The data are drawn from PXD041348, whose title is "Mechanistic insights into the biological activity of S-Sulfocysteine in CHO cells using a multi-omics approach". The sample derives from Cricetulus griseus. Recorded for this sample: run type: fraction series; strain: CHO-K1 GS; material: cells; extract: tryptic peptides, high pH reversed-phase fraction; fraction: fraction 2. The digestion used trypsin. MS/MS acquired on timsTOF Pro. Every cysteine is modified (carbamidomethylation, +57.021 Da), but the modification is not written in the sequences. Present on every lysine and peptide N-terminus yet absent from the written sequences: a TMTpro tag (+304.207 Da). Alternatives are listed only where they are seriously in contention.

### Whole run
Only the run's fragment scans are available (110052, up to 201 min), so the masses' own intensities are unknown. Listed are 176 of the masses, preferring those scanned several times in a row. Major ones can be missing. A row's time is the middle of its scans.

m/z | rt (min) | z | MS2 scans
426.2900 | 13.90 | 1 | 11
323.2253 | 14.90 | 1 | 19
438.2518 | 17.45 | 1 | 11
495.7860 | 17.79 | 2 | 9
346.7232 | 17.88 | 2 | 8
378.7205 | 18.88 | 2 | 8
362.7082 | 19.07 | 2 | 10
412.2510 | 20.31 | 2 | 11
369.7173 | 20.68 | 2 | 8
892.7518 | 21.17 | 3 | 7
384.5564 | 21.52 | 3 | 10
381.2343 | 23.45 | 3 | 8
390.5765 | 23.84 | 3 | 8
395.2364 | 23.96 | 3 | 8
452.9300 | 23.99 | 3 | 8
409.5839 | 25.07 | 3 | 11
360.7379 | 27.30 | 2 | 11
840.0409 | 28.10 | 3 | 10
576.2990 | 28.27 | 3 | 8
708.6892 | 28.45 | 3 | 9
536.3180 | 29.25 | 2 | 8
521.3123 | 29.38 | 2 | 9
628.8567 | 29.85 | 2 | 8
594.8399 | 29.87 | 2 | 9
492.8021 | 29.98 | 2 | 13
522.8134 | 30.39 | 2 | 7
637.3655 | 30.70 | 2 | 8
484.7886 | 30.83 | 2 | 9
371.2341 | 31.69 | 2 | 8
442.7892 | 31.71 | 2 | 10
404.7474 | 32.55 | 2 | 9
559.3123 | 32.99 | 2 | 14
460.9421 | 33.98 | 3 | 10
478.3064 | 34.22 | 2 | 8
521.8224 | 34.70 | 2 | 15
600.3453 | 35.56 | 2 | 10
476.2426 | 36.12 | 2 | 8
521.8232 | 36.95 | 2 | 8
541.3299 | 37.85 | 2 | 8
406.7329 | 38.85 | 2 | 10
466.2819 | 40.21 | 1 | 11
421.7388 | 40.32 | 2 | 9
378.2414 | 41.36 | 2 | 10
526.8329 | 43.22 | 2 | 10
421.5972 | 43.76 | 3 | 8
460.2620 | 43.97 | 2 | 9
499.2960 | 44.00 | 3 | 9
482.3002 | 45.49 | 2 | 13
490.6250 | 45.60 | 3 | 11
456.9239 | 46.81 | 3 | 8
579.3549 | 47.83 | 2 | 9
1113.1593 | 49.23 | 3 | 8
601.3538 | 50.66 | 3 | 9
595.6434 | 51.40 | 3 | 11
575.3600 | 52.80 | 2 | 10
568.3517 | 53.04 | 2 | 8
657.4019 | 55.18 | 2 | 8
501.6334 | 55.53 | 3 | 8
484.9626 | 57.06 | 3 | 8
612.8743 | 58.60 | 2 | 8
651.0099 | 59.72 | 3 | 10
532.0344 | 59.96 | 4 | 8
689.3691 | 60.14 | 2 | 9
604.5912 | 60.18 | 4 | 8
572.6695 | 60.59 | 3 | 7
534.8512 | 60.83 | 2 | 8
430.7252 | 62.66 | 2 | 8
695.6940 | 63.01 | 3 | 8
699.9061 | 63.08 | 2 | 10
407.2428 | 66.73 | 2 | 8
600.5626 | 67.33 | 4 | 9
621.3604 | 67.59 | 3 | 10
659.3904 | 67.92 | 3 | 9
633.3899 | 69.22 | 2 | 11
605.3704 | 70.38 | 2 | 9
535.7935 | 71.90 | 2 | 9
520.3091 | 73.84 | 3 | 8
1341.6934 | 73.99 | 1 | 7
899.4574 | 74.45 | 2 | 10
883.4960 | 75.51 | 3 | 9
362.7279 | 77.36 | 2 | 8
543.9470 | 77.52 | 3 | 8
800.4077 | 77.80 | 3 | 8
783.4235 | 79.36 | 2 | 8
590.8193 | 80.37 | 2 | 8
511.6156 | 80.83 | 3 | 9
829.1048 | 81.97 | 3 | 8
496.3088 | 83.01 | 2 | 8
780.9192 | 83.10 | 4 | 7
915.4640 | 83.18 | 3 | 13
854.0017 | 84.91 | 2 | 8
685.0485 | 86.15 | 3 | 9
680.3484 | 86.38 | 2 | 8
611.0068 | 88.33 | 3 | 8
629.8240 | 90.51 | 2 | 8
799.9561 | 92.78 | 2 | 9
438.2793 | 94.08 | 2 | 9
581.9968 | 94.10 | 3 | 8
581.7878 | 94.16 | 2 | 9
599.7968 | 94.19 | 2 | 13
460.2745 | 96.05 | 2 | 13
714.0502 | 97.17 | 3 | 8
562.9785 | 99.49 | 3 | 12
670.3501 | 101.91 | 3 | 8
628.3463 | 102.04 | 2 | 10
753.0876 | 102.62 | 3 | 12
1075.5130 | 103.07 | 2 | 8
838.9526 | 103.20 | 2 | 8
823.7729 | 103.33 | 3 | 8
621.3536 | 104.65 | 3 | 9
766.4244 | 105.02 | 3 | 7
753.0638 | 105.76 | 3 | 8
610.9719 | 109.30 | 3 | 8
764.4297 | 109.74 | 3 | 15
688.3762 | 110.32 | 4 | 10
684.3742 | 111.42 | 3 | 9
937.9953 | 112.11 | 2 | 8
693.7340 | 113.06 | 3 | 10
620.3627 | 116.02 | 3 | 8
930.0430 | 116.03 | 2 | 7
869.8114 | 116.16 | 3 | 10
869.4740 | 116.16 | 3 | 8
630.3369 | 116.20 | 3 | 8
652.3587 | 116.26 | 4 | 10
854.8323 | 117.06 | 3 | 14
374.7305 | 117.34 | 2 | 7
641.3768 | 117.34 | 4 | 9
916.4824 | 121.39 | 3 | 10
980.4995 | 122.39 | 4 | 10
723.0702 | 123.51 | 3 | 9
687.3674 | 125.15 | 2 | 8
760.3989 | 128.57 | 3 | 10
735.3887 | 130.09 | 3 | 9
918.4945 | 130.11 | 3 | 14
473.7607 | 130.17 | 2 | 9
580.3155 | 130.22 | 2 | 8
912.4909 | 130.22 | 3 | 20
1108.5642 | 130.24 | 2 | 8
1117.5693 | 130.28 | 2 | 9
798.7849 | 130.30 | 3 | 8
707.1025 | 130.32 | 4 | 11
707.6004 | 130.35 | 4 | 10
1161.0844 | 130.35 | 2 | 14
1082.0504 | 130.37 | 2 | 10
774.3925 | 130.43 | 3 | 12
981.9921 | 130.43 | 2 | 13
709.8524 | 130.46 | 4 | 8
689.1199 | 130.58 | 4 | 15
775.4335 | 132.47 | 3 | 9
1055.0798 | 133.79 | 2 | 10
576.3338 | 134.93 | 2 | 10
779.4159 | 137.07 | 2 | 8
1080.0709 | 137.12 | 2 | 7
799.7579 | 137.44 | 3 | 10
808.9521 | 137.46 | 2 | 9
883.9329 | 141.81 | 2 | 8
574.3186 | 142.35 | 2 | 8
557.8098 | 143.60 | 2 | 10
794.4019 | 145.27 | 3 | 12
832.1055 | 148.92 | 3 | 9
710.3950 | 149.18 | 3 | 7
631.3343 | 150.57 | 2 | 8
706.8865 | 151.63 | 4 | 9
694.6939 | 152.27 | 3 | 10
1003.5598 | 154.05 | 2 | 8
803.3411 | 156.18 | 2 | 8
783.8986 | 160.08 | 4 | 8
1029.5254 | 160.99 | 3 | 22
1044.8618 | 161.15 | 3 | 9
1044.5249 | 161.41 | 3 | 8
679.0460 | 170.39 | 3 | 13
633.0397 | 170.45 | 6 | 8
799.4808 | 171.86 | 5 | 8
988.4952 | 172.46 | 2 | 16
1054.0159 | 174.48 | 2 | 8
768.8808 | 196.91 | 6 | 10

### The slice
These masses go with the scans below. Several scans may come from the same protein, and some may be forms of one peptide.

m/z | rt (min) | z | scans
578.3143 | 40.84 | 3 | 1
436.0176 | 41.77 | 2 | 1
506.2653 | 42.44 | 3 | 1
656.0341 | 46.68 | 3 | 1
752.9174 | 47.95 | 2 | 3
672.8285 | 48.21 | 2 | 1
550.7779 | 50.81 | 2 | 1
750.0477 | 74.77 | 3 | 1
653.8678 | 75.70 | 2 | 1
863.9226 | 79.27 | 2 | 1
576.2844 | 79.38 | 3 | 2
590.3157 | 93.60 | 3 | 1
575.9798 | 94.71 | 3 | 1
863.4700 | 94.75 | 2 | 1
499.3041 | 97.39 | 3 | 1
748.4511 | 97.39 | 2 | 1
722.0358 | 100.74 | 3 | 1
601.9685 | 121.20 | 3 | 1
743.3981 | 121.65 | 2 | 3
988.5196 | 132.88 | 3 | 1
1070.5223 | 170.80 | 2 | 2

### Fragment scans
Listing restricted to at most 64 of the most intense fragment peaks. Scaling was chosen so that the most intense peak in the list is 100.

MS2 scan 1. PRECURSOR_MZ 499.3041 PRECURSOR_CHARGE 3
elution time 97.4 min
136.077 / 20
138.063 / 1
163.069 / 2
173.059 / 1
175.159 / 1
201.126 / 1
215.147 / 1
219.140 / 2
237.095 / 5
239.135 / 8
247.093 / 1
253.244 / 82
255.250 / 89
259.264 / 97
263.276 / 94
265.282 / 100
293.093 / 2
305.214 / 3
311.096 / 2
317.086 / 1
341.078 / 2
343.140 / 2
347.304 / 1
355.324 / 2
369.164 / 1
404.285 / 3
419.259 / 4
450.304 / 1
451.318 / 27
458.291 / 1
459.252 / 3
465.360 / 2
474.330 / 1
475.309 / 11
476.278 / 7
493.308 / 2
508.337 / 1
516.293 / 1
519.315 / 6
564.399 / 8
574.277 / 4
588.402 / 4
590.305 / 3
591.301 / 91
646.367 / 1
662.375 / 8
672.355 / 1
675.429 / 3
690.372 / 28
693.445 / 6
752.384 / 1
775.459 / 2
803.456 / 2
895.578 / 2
Ions assigned:
ion	m/z
y_1	451.318
y_2	564.399
y_3	693.445
b_1	419.259
b_2	476.278
b_3	591.301
b_4	690.372
b_5	803.456
y_3-H2O	675.429
b_2-NH3	459.252
b_3-NH3	574.277
b_4-H2O	672.355
a_4	662.375
a_5	775.459
whole tag	305.214
Potential peptides:
* NGDVIELK - 0.99

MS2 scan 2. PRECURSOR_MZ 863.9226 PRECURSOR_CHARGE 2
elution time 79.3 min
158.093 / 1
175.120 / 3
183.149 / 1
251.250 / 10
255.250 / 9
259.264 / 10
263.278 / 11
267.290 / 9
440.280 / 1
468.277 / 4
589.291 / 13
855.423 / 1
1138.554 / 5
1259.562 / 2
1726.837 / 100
Ions assigned:
ion	m/z
y_1	175.120
y_5	589.291
y_11	1259.562
b_1	468.277
b_7	1138.554
y_1-NH3	158.093
a_1	440.280
prec-NH3(2+)	855.423
prec	1726.837
Potential peptides:
* YPLNCADPTSER - 0.90

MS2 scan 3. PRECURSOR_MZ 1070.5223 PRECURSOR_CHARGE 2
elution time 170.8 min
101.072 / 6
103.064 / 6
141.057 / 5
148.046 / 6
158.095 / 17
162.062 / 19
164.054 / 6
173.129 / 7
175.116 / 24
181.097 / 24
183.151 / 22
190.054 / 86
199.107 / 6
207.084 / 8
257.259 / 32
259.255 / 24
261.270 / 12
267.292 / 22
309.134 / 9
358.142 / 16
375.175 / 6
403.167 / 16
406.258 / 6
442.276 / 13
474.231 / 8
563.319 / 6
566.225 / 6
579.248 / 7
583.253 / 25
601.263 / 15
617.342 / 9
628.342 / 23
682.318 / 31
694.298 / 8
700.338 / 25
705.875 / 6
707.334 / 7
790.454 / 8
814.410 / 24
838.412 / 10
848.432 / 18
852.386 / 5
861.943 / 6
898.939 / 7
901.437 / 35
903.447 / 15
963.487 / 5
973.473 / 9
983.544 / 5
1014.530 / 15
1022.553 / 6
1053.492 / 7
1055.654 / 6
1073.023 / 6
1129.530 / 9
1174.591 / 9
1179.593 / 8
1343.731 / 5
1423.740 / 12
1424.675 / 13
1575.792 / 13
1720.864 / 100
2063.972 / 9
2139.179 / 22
Ions assigned: no ion series assigned
Potential peptides: unknown

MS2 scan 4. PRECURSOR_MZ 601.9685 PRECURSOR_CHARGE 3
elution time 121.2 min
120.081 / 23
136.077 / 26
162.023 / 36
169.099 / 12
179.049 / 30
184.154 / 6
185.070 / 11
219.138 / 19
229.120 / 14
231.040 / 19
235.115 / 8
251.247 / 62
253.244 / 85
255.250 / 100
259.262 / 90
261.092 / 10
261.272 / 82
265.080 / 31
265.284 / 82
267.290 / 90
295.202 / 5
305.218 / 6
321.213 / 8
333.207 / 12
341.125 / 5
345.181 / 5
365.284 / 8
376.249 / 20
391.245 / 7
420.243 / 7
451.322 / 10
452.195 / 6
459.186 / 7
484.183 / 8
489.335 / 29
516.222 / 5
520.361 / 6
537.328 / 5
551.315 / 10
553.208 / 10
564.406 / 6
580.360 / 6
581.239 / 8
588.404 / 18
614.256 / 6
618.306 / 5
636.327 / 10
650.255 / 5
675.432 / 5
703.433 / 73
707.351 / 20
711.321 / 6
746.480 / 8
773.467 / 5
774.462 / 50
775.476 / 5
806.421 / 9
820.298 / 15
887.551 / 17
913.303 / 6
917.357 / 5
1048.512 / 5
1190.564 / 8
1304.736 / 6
Ions assigned:
ion	m/z
y_1	179.049
y_7	820.298
y_8	917.357
b_1	376.249
b_2	489.335
b_3	588.404
b_4	703.433
b_5	774.462
b_6	887.551
a_4	675.432
Potential peptides:
* AIVDALPPPCESAC - 0.99

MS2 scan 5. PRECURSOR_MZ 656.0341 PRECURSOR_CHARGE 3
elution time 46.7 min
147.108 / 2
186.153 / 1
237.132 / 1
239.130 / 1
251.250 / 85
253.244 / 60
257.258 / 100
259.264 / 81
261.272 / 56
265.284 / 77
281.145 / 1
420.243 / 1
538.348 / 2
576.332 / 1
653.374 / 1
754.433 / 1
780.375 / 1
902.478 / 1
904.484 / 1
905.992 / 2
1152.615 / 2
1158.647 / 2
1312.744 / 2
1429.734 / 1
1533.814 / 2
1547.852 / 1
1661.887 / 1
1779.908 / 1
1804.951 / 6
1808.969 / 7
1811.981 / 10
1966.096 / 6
Ions assigned:
ion	m/z
y_2	538.348
y_3	653.374
y_4	754.433
b_1	420.243
b_5	780.375
prec	1966.096
Potential peptides:
* DSSGEKTDSK - 0.90

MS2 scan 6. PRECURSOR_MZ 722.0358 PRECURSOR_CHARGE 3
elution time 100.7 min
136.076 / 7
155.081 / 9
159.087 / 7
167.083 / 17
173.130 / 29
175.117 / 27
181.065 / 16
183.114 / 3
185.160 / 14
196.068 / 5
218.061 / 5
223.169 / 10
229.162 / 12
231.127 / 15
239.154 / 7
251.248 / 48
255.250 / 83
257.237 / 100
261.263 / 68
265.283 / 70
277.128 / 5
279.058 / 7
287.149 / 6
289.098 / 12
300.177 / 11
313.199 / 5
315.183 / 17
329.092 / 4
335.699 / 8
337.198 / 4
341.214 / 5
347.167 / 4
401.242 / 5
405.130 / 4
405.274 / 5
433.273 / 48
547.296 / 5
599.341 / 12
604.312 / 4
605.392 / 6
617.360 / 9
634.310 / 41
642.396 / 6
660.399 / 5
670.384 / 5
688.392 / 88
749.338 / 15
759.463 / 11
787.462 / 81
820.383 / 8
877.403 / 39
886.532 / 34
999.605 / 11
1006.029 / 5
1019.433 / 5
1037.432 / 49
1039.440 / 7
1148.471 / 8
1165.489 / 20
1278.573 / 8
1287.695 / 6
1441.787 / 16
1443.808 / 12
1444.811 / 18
Ions assigned:
ion	m/z
y_1	175.117
y_3	347.167
y_6	634.310
y_7	749.338
y_8	820.383
y_9	877.403
y_10	1037.432
y_11	1165.489
y_12	1278.573
b_1	433.273
b_3	617.360
b_4	688.392
b_5	787.462
b_6	886.532
b_7	999.605
b_9	1287.695
y_10-H2O	1019.433
y_11-NH3	1148.471
b_3-H2O	599.341
b_4-H2O	670.384
a_1	405.274
a_4	660.399
a_5	759.463
int(CG)	218.061
int(QC)	289.098
Potential peptides:
* QPSAVVLQCGADSLSGDR - 0.99

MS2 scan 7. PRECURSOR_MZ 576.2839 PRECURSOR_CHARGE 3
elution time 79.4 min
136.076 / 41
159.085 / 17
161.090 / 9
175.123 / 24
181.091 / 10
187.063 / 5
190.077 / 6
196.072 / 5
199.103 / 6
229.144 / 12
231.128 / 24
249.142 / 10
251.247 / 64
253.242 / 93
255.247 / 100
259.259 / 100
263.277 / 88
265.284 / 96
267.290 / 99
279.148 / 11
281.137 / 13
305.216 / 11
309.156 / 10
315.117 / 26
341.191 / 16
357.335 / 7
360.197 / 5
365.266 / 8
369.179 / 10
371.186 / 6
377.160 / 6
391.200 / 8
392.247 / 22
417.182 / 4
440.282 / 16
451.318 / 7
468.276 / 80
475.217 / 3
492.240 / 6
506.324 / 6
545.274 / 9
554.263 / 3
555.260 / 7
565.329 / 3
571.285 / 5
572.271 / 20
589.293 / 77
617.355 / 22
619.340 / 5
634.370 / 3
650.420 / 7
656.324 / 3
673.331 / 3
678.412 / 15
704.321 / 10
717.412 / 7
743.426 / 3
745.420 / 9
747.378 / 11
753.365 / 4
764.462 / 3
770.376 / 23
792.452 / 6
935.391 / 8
Ions assigned:
ion	m/z
y_4	492.240
y_5	589.293
y_6	704.321
y_8	935.391
b_1	468.276
b_2	565.329
b_3	678.412
b_4	792.452
y_4-NH3	475.217
y_5-H2O	571.285
y_5-NH3	572.271
a_1	440.282
a_3	650.420
a_4	764.462
imm. Y	136.076
whole tag	305.216
Potential peptides:
* YPLNCADPTSER - 0.99

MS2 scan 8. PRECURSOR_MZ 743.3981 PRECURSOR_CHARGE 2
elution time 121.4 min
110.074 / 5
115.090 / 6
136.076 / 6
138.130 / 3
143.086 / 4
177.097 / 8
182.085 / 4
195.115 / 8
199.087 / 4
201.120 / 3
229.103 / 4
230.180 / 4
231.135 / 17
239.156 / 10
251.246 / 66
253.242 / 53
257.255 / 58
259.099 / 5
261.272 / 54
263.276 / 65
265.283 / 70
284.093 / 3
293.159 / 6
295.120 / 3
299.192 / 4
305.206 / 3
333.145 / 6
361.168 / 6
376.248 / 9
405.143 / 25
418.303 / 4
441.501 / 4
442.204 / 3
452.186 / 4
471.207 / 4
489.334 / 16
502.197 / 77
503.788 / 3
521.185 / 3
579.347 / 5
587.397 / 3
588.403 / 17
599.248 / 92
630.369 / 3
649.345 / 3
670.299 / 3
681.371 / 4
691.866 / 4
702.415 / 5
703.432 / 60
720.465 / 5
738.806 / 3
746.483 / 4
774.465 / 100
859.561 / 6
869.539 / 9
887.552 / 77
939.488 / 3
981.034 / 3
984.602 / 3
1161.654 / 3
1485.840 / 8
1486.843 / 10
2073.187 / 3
Compared with scan 4, the neutral mass is about 318.10 Da lighter. Recurring here: scan 4's b_1, b_2, b_3, b_4, b_5 and b_6. Moved by the same mass: that scan's y_7 to 502.197 (y_4 here), y_8 to 599.248 (y_5 here).
Ions assigned:
ion	m/z
y_3	405.143
y_4	502.197
y_5	599.248
b_1	376.248
b_2	489.334
b_3	588.403
b_4	703.432
b_5	774.465
b_6	887.552
b_7	984.602
b_6-H2O	869.539
a_6	859.561
Potential peptides:
* AIVDALPPPCE - 0.99

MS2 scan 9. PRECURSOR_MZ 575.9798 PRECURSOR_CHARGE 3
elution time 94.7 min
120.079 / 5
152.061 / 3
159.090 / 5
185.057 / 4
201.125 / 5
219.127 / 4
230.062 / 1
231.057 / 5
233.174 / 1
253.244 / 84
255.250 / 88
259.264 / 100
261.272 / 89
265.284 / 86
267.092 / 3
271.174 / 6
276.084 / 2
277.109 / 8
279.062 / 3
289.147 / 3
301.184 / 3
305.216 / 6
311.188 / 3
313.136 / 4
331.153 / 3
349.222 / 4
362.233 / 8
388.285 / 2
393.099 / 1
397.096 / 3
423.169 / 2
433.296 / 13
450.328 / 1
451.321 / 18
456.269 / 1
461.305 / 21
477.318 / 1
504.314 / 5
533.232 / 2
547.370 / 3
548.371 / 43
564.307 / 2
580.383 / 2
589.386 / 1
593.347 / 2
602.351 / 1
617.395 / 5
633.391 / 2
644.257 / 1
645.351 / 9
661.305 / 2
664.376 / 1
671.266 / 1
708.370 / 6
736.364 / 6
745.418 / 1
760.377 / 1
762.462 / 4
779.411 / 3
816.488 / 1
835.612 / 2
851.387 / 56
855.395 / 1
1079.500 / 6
Ions assigned:
ion	m/z
y_1	451.321
y_2	548.371
y_4	762.462
b_1	362.233
b_2	461.305
b_4	736.364
b_5	851.387
b_7	1079.500
a_4	708.370
whole tag	305.216
Potential peptides:
* GVDCDIDVPK - 0.99

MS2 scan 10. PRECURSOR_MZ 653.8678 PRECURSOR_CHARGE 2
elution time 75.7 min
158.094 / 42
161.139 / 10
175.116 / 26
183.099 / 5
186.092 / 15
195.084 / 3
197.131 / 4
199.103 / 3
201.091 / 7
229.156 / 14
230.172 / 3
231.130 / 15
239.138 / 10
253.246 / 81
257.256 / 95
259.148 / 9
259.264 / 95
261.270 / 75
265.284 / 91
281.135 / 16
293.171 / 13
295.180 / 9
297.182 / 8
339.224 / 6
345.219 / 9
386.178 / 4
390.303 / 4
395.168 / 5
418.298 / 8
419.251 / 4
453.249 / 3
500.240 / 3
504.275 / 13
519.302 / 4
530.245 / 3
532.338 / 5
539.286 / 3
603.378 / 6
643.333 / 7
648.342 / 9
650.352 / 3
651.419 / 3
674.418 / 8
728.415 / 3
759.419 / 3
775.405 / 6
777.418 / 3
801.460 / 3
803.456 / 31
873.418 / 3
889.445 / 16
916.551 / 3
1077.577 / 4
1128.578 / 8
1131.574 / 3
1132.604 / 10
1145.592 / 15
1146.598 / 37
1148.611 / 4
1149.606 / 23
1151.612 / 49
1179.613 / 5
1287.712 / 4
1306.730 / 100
Ions assigned:
ion	m/z
y_1	175.116
y_4	504.275
y_7	775.405
y_8	889.445
b_1	418.298
b_2	532.338
b_3	603.378
b_4	674.418
b_5	803.456
b_6	916.551
b_8	1132.604
y_1-NH3	158.094
a_1	390.303
prec	1306.730
Potential peptides:
* INAAEIESR - 0.99

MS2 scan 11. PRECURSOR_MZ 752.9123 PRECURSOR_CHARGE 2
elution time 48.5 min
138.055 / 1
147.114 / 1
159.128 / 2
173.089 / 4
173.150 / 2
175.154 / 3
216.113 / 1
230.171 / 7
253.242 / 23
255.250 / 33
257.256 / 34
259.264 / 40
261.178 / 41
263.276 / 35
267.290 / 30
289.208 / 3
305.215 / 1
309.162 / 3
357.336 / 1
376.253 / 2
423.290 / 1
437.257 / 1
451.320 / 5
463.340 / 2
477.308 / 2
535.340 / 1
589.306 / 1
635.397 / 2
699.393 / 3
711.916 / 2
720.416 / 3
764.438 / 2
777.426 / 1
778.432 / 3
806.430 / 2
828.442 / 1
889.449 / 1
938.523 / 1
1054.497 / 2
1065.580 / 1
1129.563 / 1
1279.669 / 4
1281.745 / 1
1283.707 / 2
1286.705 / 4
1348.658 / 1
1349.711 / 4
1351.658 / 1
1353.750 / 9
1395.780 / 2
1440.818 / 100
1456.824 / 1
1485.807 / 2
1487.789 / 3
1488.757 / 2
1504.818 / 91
Ions assigned:
ion	m/z
y_1	451.320
y_3	699.393
y_4	828.442
y_7	1129.563
b_1	376.253
b_2	477.308
b_5	806.430
b_7	1054.497
y_2-NH3	535.340
prec	1504.818
whole tag	305.215
Potential peptides:
* ATAEEM[Oxidation]TK - 0.90

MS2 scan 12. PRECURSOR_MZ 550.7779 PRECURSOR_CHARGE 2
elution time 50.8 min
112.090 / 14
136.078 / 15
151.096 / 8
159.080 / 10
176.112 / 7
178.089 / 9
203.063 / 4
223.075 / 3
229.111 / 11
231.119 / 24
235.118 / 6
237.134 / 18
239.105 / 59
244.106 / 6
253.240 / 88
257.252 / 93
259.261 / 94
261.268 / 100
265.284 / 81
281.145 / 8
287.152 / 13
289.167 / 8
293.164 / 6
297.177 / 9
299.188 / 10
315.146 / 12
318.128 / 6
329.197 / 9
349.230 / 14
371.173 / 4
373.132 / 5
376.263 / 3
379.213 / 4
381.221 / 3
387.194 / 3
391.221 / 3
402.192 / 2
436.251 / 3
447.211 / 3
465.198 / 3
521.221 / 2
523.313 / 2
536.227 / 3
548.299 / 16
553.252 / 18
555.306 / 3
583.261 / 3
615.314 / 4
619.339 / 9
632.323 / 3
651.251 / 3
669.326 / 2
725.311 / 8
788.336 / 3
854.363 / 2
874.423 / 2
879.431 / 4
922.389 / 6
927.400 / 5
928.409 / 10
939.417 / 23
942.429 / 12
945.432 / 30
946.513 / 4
Ions assigned:
ion	m/z
y_4	553.252
y_6	725.311
b_3	548.299
b_4	619.339
y_2-NH3	318.128
y_3-NH3	465.198
y_4-NH3	536.227
y_5-NH3	651.251
Potential peptides:
* AGDAFCR - 0.90

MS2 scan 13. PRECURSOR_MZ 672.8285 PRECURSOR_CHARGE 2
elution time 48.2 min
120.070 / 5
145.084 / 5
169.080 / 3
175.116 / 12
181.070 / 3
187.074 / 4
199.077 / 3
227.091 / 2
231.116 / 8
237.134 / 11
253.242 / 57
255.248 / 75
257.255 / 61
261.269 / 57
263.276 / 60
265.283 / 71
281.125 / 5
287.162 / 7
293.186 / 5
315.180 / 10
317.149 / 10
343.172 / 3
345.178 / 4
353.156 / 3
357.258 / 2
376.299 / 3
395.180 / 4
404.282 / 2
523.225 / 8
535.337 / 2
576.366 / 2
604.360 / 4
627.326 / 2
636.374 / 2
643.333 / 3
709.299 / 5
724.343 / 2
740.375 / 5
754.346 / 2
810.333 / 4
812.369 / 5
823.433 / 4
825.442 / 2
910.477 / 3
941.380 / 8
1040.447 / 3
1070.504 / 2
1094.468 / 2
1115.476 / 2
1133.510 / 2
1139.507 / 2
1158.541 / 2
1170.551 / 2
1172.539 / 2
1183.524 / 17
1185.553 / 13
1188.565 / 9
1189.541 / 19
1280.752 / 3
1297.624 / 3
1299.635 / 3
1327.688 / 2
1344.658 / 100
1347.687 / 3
Ions assigned:
ion	m/z
y_1	175.116
y_4	523.225
y_6	709.299
y_7	810.333
y_8	941.380
b_1	404.282
b_3	636.374
b_8	1170.551
prec	1344.658
Potential peptides:
* VMTGESCTR - 0.90

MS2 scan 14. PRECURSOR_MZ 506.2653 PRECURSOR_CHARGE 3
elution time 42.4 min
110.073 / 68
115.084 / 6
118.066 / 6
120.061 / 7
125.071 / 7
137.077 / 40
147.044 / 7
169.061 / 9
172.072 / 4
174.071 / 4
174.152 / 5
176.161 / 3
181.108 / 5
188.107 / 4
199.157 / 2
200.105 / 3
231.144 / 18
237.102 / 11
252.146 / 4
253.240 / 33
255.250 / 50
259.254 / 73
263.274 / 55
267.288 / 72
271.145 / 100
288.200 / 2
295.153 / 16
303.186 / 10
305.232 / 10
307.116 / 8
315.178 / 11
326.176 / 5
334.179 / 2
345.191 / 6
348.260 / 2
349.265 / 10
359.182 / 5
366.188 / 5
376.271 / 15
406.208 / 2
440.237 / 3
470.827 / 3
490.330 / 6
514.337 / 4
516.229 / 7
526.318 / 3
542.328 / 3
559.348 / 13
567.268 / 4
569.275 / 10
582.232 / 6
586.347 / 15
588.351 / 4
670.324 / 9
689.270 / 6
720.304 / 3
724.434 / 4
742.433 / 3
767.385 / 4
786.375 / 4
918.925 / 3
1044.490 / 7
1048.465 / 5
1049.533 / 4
Ions assigned:
ion	m/z
y_4	440.237
y_5	569.275
y_6	670.324
y_7	767.385
y_9	1044.490
y_2-NH3	295.153
y_3-NH3	366.188
a_1	348.260
a_3	559.348
imm. H	110.073
Potential peptides:
* APNYPTEGAHR - 0.98

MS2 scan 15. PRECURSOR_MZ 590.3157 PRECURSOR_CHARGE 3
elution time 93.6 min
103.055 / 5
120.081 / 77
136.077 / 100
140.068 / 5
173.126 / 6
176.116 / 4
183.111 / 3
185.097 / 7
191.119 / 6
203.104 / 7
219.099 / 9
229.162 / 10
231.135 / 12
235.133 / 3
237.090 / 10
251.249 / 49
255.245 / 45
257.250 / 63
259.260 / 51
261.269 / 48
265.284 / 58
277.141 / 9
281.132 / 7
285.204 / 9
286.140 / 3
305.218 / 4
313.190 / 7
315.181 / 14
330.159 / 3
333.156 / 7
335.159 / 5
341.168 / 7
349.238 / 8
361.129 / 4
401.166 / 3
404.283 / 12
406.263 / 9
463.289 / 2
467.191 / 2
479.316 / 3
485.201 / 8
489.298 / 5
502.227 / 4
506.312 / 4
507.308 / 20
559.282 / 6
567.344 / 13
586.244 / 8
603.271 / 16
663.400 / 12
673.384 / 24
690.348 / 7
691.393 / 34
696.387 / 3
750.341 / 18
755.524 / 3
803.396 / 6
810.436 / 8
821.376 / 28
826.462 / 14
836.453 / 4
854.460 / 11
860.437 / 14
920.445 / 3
Ions assigned:
ion	m/z
y_5	690.348
y_7	860.437
b_1	404.283
b_2	567.344
b_3	696.387
b_4	810.436
imm. Y	136.077
Potential peptides:
* VYENVGLMQQQR - 0.95

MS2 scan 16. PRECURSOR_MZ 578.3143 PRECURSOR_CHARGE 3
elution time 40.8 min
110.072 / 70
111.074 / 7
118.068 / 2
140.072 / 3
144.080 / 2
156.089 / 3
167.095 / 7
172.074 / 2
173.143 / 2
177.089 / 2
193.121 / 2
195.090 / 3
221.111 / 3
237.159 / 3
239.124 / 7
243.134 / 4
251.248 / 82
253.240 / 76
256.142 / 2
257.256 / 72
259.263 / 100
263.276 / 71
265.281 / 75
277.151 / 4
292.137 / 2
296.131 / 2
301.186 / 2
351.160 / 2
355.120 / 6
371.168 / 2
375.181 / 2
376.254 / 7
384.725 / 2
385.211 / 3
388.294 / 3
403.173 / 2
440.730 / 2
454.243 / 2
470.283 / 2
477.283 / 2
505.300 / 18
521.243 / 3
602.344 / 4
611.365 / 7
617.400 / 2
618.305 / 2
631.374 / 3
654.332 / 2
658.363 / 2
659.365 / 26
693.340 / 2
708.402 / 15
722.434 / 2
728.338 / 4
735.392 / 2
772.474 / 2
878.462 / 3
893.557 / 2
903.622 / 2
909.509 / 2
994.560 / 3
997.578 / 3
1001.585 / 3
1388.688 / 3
Ions assigned:
ion	m/z
y_3	708.402
b_1	376.254
b_2	505.300
b_3	602.344
b_4	659.365
a_4	631.374
imm. H	110.072
imm. H+i	111.074
Potential peptides:
* AEPGHTQPCK - 0.95

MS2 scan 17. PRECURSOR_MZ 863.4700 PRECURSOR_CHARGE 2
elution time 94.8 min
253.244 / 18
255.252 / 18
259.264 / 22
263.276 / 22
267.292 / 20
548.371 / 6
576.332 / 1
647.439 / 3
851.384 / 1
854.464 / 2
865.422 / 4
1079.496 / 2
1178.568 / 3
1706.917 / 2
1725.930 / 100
The same neutral mass as scan 9, at another charge and at about the same time. The peaks in common include scan 9's b_5, b_7 and y_2.
Ions assigned:
ion	m/z
y_2	548.371
y_3	647.439
b_3	576.332
b_5	851.384
b_7	1079.496
b_8	1178.568
prec-H2O(2+)	854.464
prec	1725.930
Potential peptides:
* GVDCDIDVPK - 0.90

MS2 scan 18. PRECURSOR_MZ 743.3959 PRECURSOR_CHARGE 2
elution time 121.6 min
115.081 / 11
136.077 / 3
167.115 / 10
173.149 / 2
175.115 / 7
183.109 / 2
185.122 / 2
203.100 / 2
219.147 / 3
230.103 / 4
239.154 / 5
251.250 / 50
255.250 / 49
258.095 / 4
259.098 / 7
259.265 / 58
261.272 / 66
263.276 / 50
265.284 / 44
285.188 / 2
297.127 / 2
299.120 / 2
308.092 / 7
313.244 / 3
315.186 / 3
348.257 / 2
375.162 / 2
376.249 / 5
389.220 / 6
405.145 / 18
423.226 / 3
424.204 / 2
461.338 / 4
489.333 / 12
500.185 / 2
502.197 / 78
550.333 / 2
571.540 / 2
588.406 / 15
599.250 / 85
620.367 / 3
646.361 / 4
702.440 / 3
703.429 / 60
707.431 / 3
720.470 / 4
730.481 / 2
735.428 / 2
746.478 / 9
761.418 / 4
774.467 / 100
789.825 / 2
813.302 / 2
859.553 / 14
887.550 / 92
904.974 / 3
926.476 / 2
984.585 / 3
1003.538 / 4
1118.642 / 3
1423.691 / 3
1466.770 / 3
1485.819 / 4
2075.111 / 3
The same precursor as scan 8 and at about the same time. The peaks in common include that scan's b_2, b_3, b_4, b_5, b_6, y_3, y_4 and y_5.
Ions assigned:
ion	m/z
y_2	308.092
y_3	405.145
y_4	502.197
y_5	599.250
b_1	376.249
b_2	489.333
b_3	588.406
b_4	703.429
b_5	774.467
b_6	887.550
a_1	348.257
a_2	461.338
a_5	746.478
a_6	859.553
Potential peptides:
* AIVDALPPPCE - 0.99

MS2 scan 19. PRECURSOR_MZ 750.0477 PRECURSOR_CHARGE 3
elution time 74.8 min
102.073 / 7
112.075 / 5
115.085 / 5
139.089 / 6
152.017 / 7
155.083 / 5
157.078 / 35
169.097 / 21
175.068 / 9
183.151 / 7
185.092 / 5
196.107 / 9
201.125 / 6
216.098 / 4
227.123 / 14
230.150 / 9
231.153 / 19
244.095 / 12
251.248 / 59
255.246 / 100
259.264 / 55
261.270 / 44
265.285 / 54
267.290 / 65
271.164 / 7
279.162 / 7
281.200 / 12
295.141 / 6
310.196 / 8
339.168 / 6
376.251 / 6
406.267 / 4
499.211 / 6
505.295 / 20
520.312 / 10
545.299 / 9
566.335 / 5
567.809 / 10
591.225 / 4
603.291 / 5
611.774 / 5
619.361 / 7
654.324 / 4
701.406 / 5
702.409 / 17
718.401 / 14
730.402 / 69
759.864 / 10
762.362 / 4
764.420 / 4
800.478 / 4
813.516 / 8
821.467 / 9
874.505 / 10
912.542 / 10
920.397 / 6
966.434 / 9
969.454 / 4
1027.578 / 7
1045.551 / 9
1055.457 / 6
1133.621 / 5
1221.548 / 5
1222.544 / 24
Ions assigned:
ion	m/z
y_5	545.299
y_9	966.434
y_12	1221.548
y_15(2+)	759.864
b_1	376.251
b_2	505.295
b_4	730.402
b_7	1027.578
a_4	702.409
Potential peptides:
* AEPQPLSPASSSCSVSSPR - 0.90

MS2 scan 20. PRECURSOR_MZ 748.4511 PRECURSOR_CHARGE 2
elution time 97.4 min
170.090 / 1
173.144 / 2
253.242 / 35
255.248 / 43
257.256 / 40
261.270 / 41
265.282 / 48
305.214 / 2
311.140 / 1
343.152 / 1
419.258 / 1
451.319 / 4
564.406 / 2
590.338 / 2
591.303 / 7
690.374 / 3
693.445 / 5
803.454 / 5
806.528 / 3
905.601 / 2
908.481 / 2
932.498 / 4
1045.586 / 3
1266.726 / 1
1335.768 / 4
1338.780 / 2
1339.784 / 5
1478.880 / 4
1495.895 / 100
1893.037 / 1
Same neutral mass as scan 1, in a different charge state and at about the same time. Shared peaks include that scan's b_1, b_3, b_4, b_5, y_1, y_2 and y_3.
Ions assigned:
ion	m/z
y_1	451.319
y_2	564.406
y_3	693.445
y_4	806.528
y_5	905.601
b_1	419.258
b_3	591.303
b_4	690.374
b_5	803.454
b_6	932.498
b_7	1045.586
prec	1495.895
whole tag	305.214
Potential peptides:
* NGDVIELK - 0.90

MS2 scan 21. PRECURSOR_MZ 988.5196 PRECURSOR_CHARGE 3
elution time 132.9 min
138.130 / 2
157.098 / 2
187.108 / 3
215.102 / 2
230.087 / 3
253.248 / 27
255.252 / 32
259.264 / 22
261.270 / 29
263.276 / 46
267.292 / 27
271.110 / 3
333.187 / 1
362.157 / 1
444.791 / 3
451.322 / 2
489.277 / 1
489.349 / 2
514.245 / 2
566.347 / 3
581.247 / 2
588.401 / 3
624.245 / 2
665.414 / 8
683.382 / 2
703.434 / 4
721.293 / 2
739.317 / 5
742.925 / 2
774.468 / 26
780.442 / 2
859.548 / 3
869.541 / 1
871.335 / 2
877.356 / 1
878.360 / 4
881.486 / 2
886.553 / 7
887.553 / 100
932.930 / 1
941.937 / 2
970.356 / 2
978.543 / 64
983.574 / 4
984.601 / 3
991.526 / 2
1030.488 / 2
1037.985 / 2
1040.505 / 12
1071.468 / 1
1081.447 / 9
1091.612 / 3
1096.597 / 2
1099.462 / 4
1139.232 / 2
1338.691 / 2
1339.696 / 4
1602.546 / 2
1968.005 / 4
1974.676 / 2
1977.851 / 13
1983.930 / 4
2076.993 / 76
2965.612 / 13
Compared with scan 4, this peptide measures about 1159.65 Da heavier. The peaks in common include scan 4's b_3, b_4, b_5 and b_6. Moved by the same mass: scan 4's y_1 to 1338.691 (y_9 here), y_8 to 2076.993 (y_16 here).
Ions assigned:
ion	m/z
y_1	451.322
y_2	566.347
y_3	665.414
y_4	780.442
y_5	881.486
y_6	978.543
y_9	1338.691
y_14(2+)	941.937
y_16	2076.993
b_3	588.401
b_4	703.434
b_5	774.468
b_6	887.553
b_7	984.601
y_14-H2O(2+)	932.930
y_16-NH3(2+)	1030.488
b_6-H2O	869.541
b_16-H2O	1968.005
int(VD-CO)	187.108
int(VD)	215.102
Potential peptides:
* AIVDALPPPCESACSLPTDVDK - 0.99

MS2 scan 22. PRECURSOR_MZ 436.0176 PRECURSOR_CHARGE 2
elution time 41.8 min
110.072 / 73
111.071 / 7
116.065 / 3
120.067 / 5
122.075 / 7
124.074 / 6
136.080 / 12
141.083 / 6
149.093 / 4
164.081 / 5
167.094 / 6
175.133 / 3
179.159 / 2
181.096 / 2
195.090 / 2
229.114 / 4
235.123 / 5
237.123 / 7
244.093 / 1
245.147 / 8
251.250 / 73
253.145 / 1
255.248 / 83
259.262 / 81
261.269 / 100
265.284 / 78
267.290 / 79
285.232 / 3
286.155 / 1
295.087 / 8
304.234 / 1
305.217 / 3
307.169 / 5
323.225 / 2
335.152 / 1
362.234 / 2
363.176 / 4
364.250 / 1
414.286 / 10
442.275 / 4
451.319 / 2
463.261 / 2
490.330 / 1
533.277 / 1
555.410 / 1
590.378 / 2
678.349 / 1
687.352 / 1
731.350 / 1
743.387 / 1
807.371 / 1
Ions assigned: no ion series assigned
Potential peptides: unknown

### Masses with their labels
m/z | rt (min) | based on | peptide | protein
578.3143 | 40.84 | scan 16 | AEPGHTQPCK | Ctu2
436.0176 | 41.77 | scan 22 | not assigned | -
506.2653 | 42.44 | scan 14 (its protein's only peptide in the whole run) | APNYPTEGAHR | Nif3l1 (rests on one peptide)
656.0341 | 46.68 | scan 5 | DSSGEKTDSK | Hdac2
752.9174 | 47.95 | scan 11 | ATAEEM[Oxidation]TK | Hdac2
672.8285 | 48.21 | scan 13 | VMTGESCTR | Ctu2
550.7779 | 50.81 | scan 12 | AGDAFCR | Ctu2
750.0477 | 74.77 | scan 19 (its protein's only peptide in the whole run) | AEPQPLSPASSSCSVSSPR | Atf6 (rests on one peptide)
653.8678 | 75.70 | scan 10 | INAAEIESR | Ptpn11
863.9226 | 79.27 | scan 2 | YPLNCADPTSER | Ptpn11
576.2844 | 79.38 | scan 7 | YPLNCADPTSER | Ptpn11
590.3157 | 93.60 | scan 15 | VYENVGLMQQQR | Ptpn11
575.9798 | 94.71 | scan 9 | GVDCDIDVPK | Ptpn11
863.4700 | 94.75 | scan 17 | GVDCDIDVPK | Ptpn11
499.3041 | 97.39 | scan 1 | NGDVIELK | Ptpn11
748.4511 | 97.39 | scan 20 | NGDVIELK | Ptpn11
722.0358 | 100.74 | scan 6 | QPSAVVLQCGADSLSGDR | Hdac2
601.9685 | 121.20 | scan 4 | AIVDALPPPCESAC | Ppa1
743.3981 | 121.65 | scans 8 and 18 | AIVDALPPPCE | Ppa1
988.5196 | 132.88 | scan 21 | AIVDALPPPCESACSLPTDVDK | Ppa1
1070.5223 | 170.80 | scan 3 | not assigned | -

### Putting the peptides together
- Scans 1, 2, 7, 9, 10, 15, 17 and 20: 5 peptides of Tyrosine-protein phosphatase non-receptor type (Ptpn11, A0A8C2MDG4). These scans cover residues 92-111, 221-229, 483-492 and 579-590 of its 593 residues.
- Scans 4, 8, 18 and 21: 3 peptides of inorganic diphosphatase (Ppa1, A0A9J7EWB5). These scans cover residues 261-282 of its 289 residues.
- Scans 5, 6 and 11: 3 peptides of Histone deacetylase 2 (Hdac2, A0A9J7FE54). These scans cover residues 60-67, 254-271 and 469-478 of its 488 residues.
- Scans 12, 13 and 16: 3 peptides of Cytoplasmic tRNA 2-thiolation protein 2 (Ctu2, A0A9J7JJH9). These scans cover residues 42-48, 263-271 and 515-524 of its 537 residues.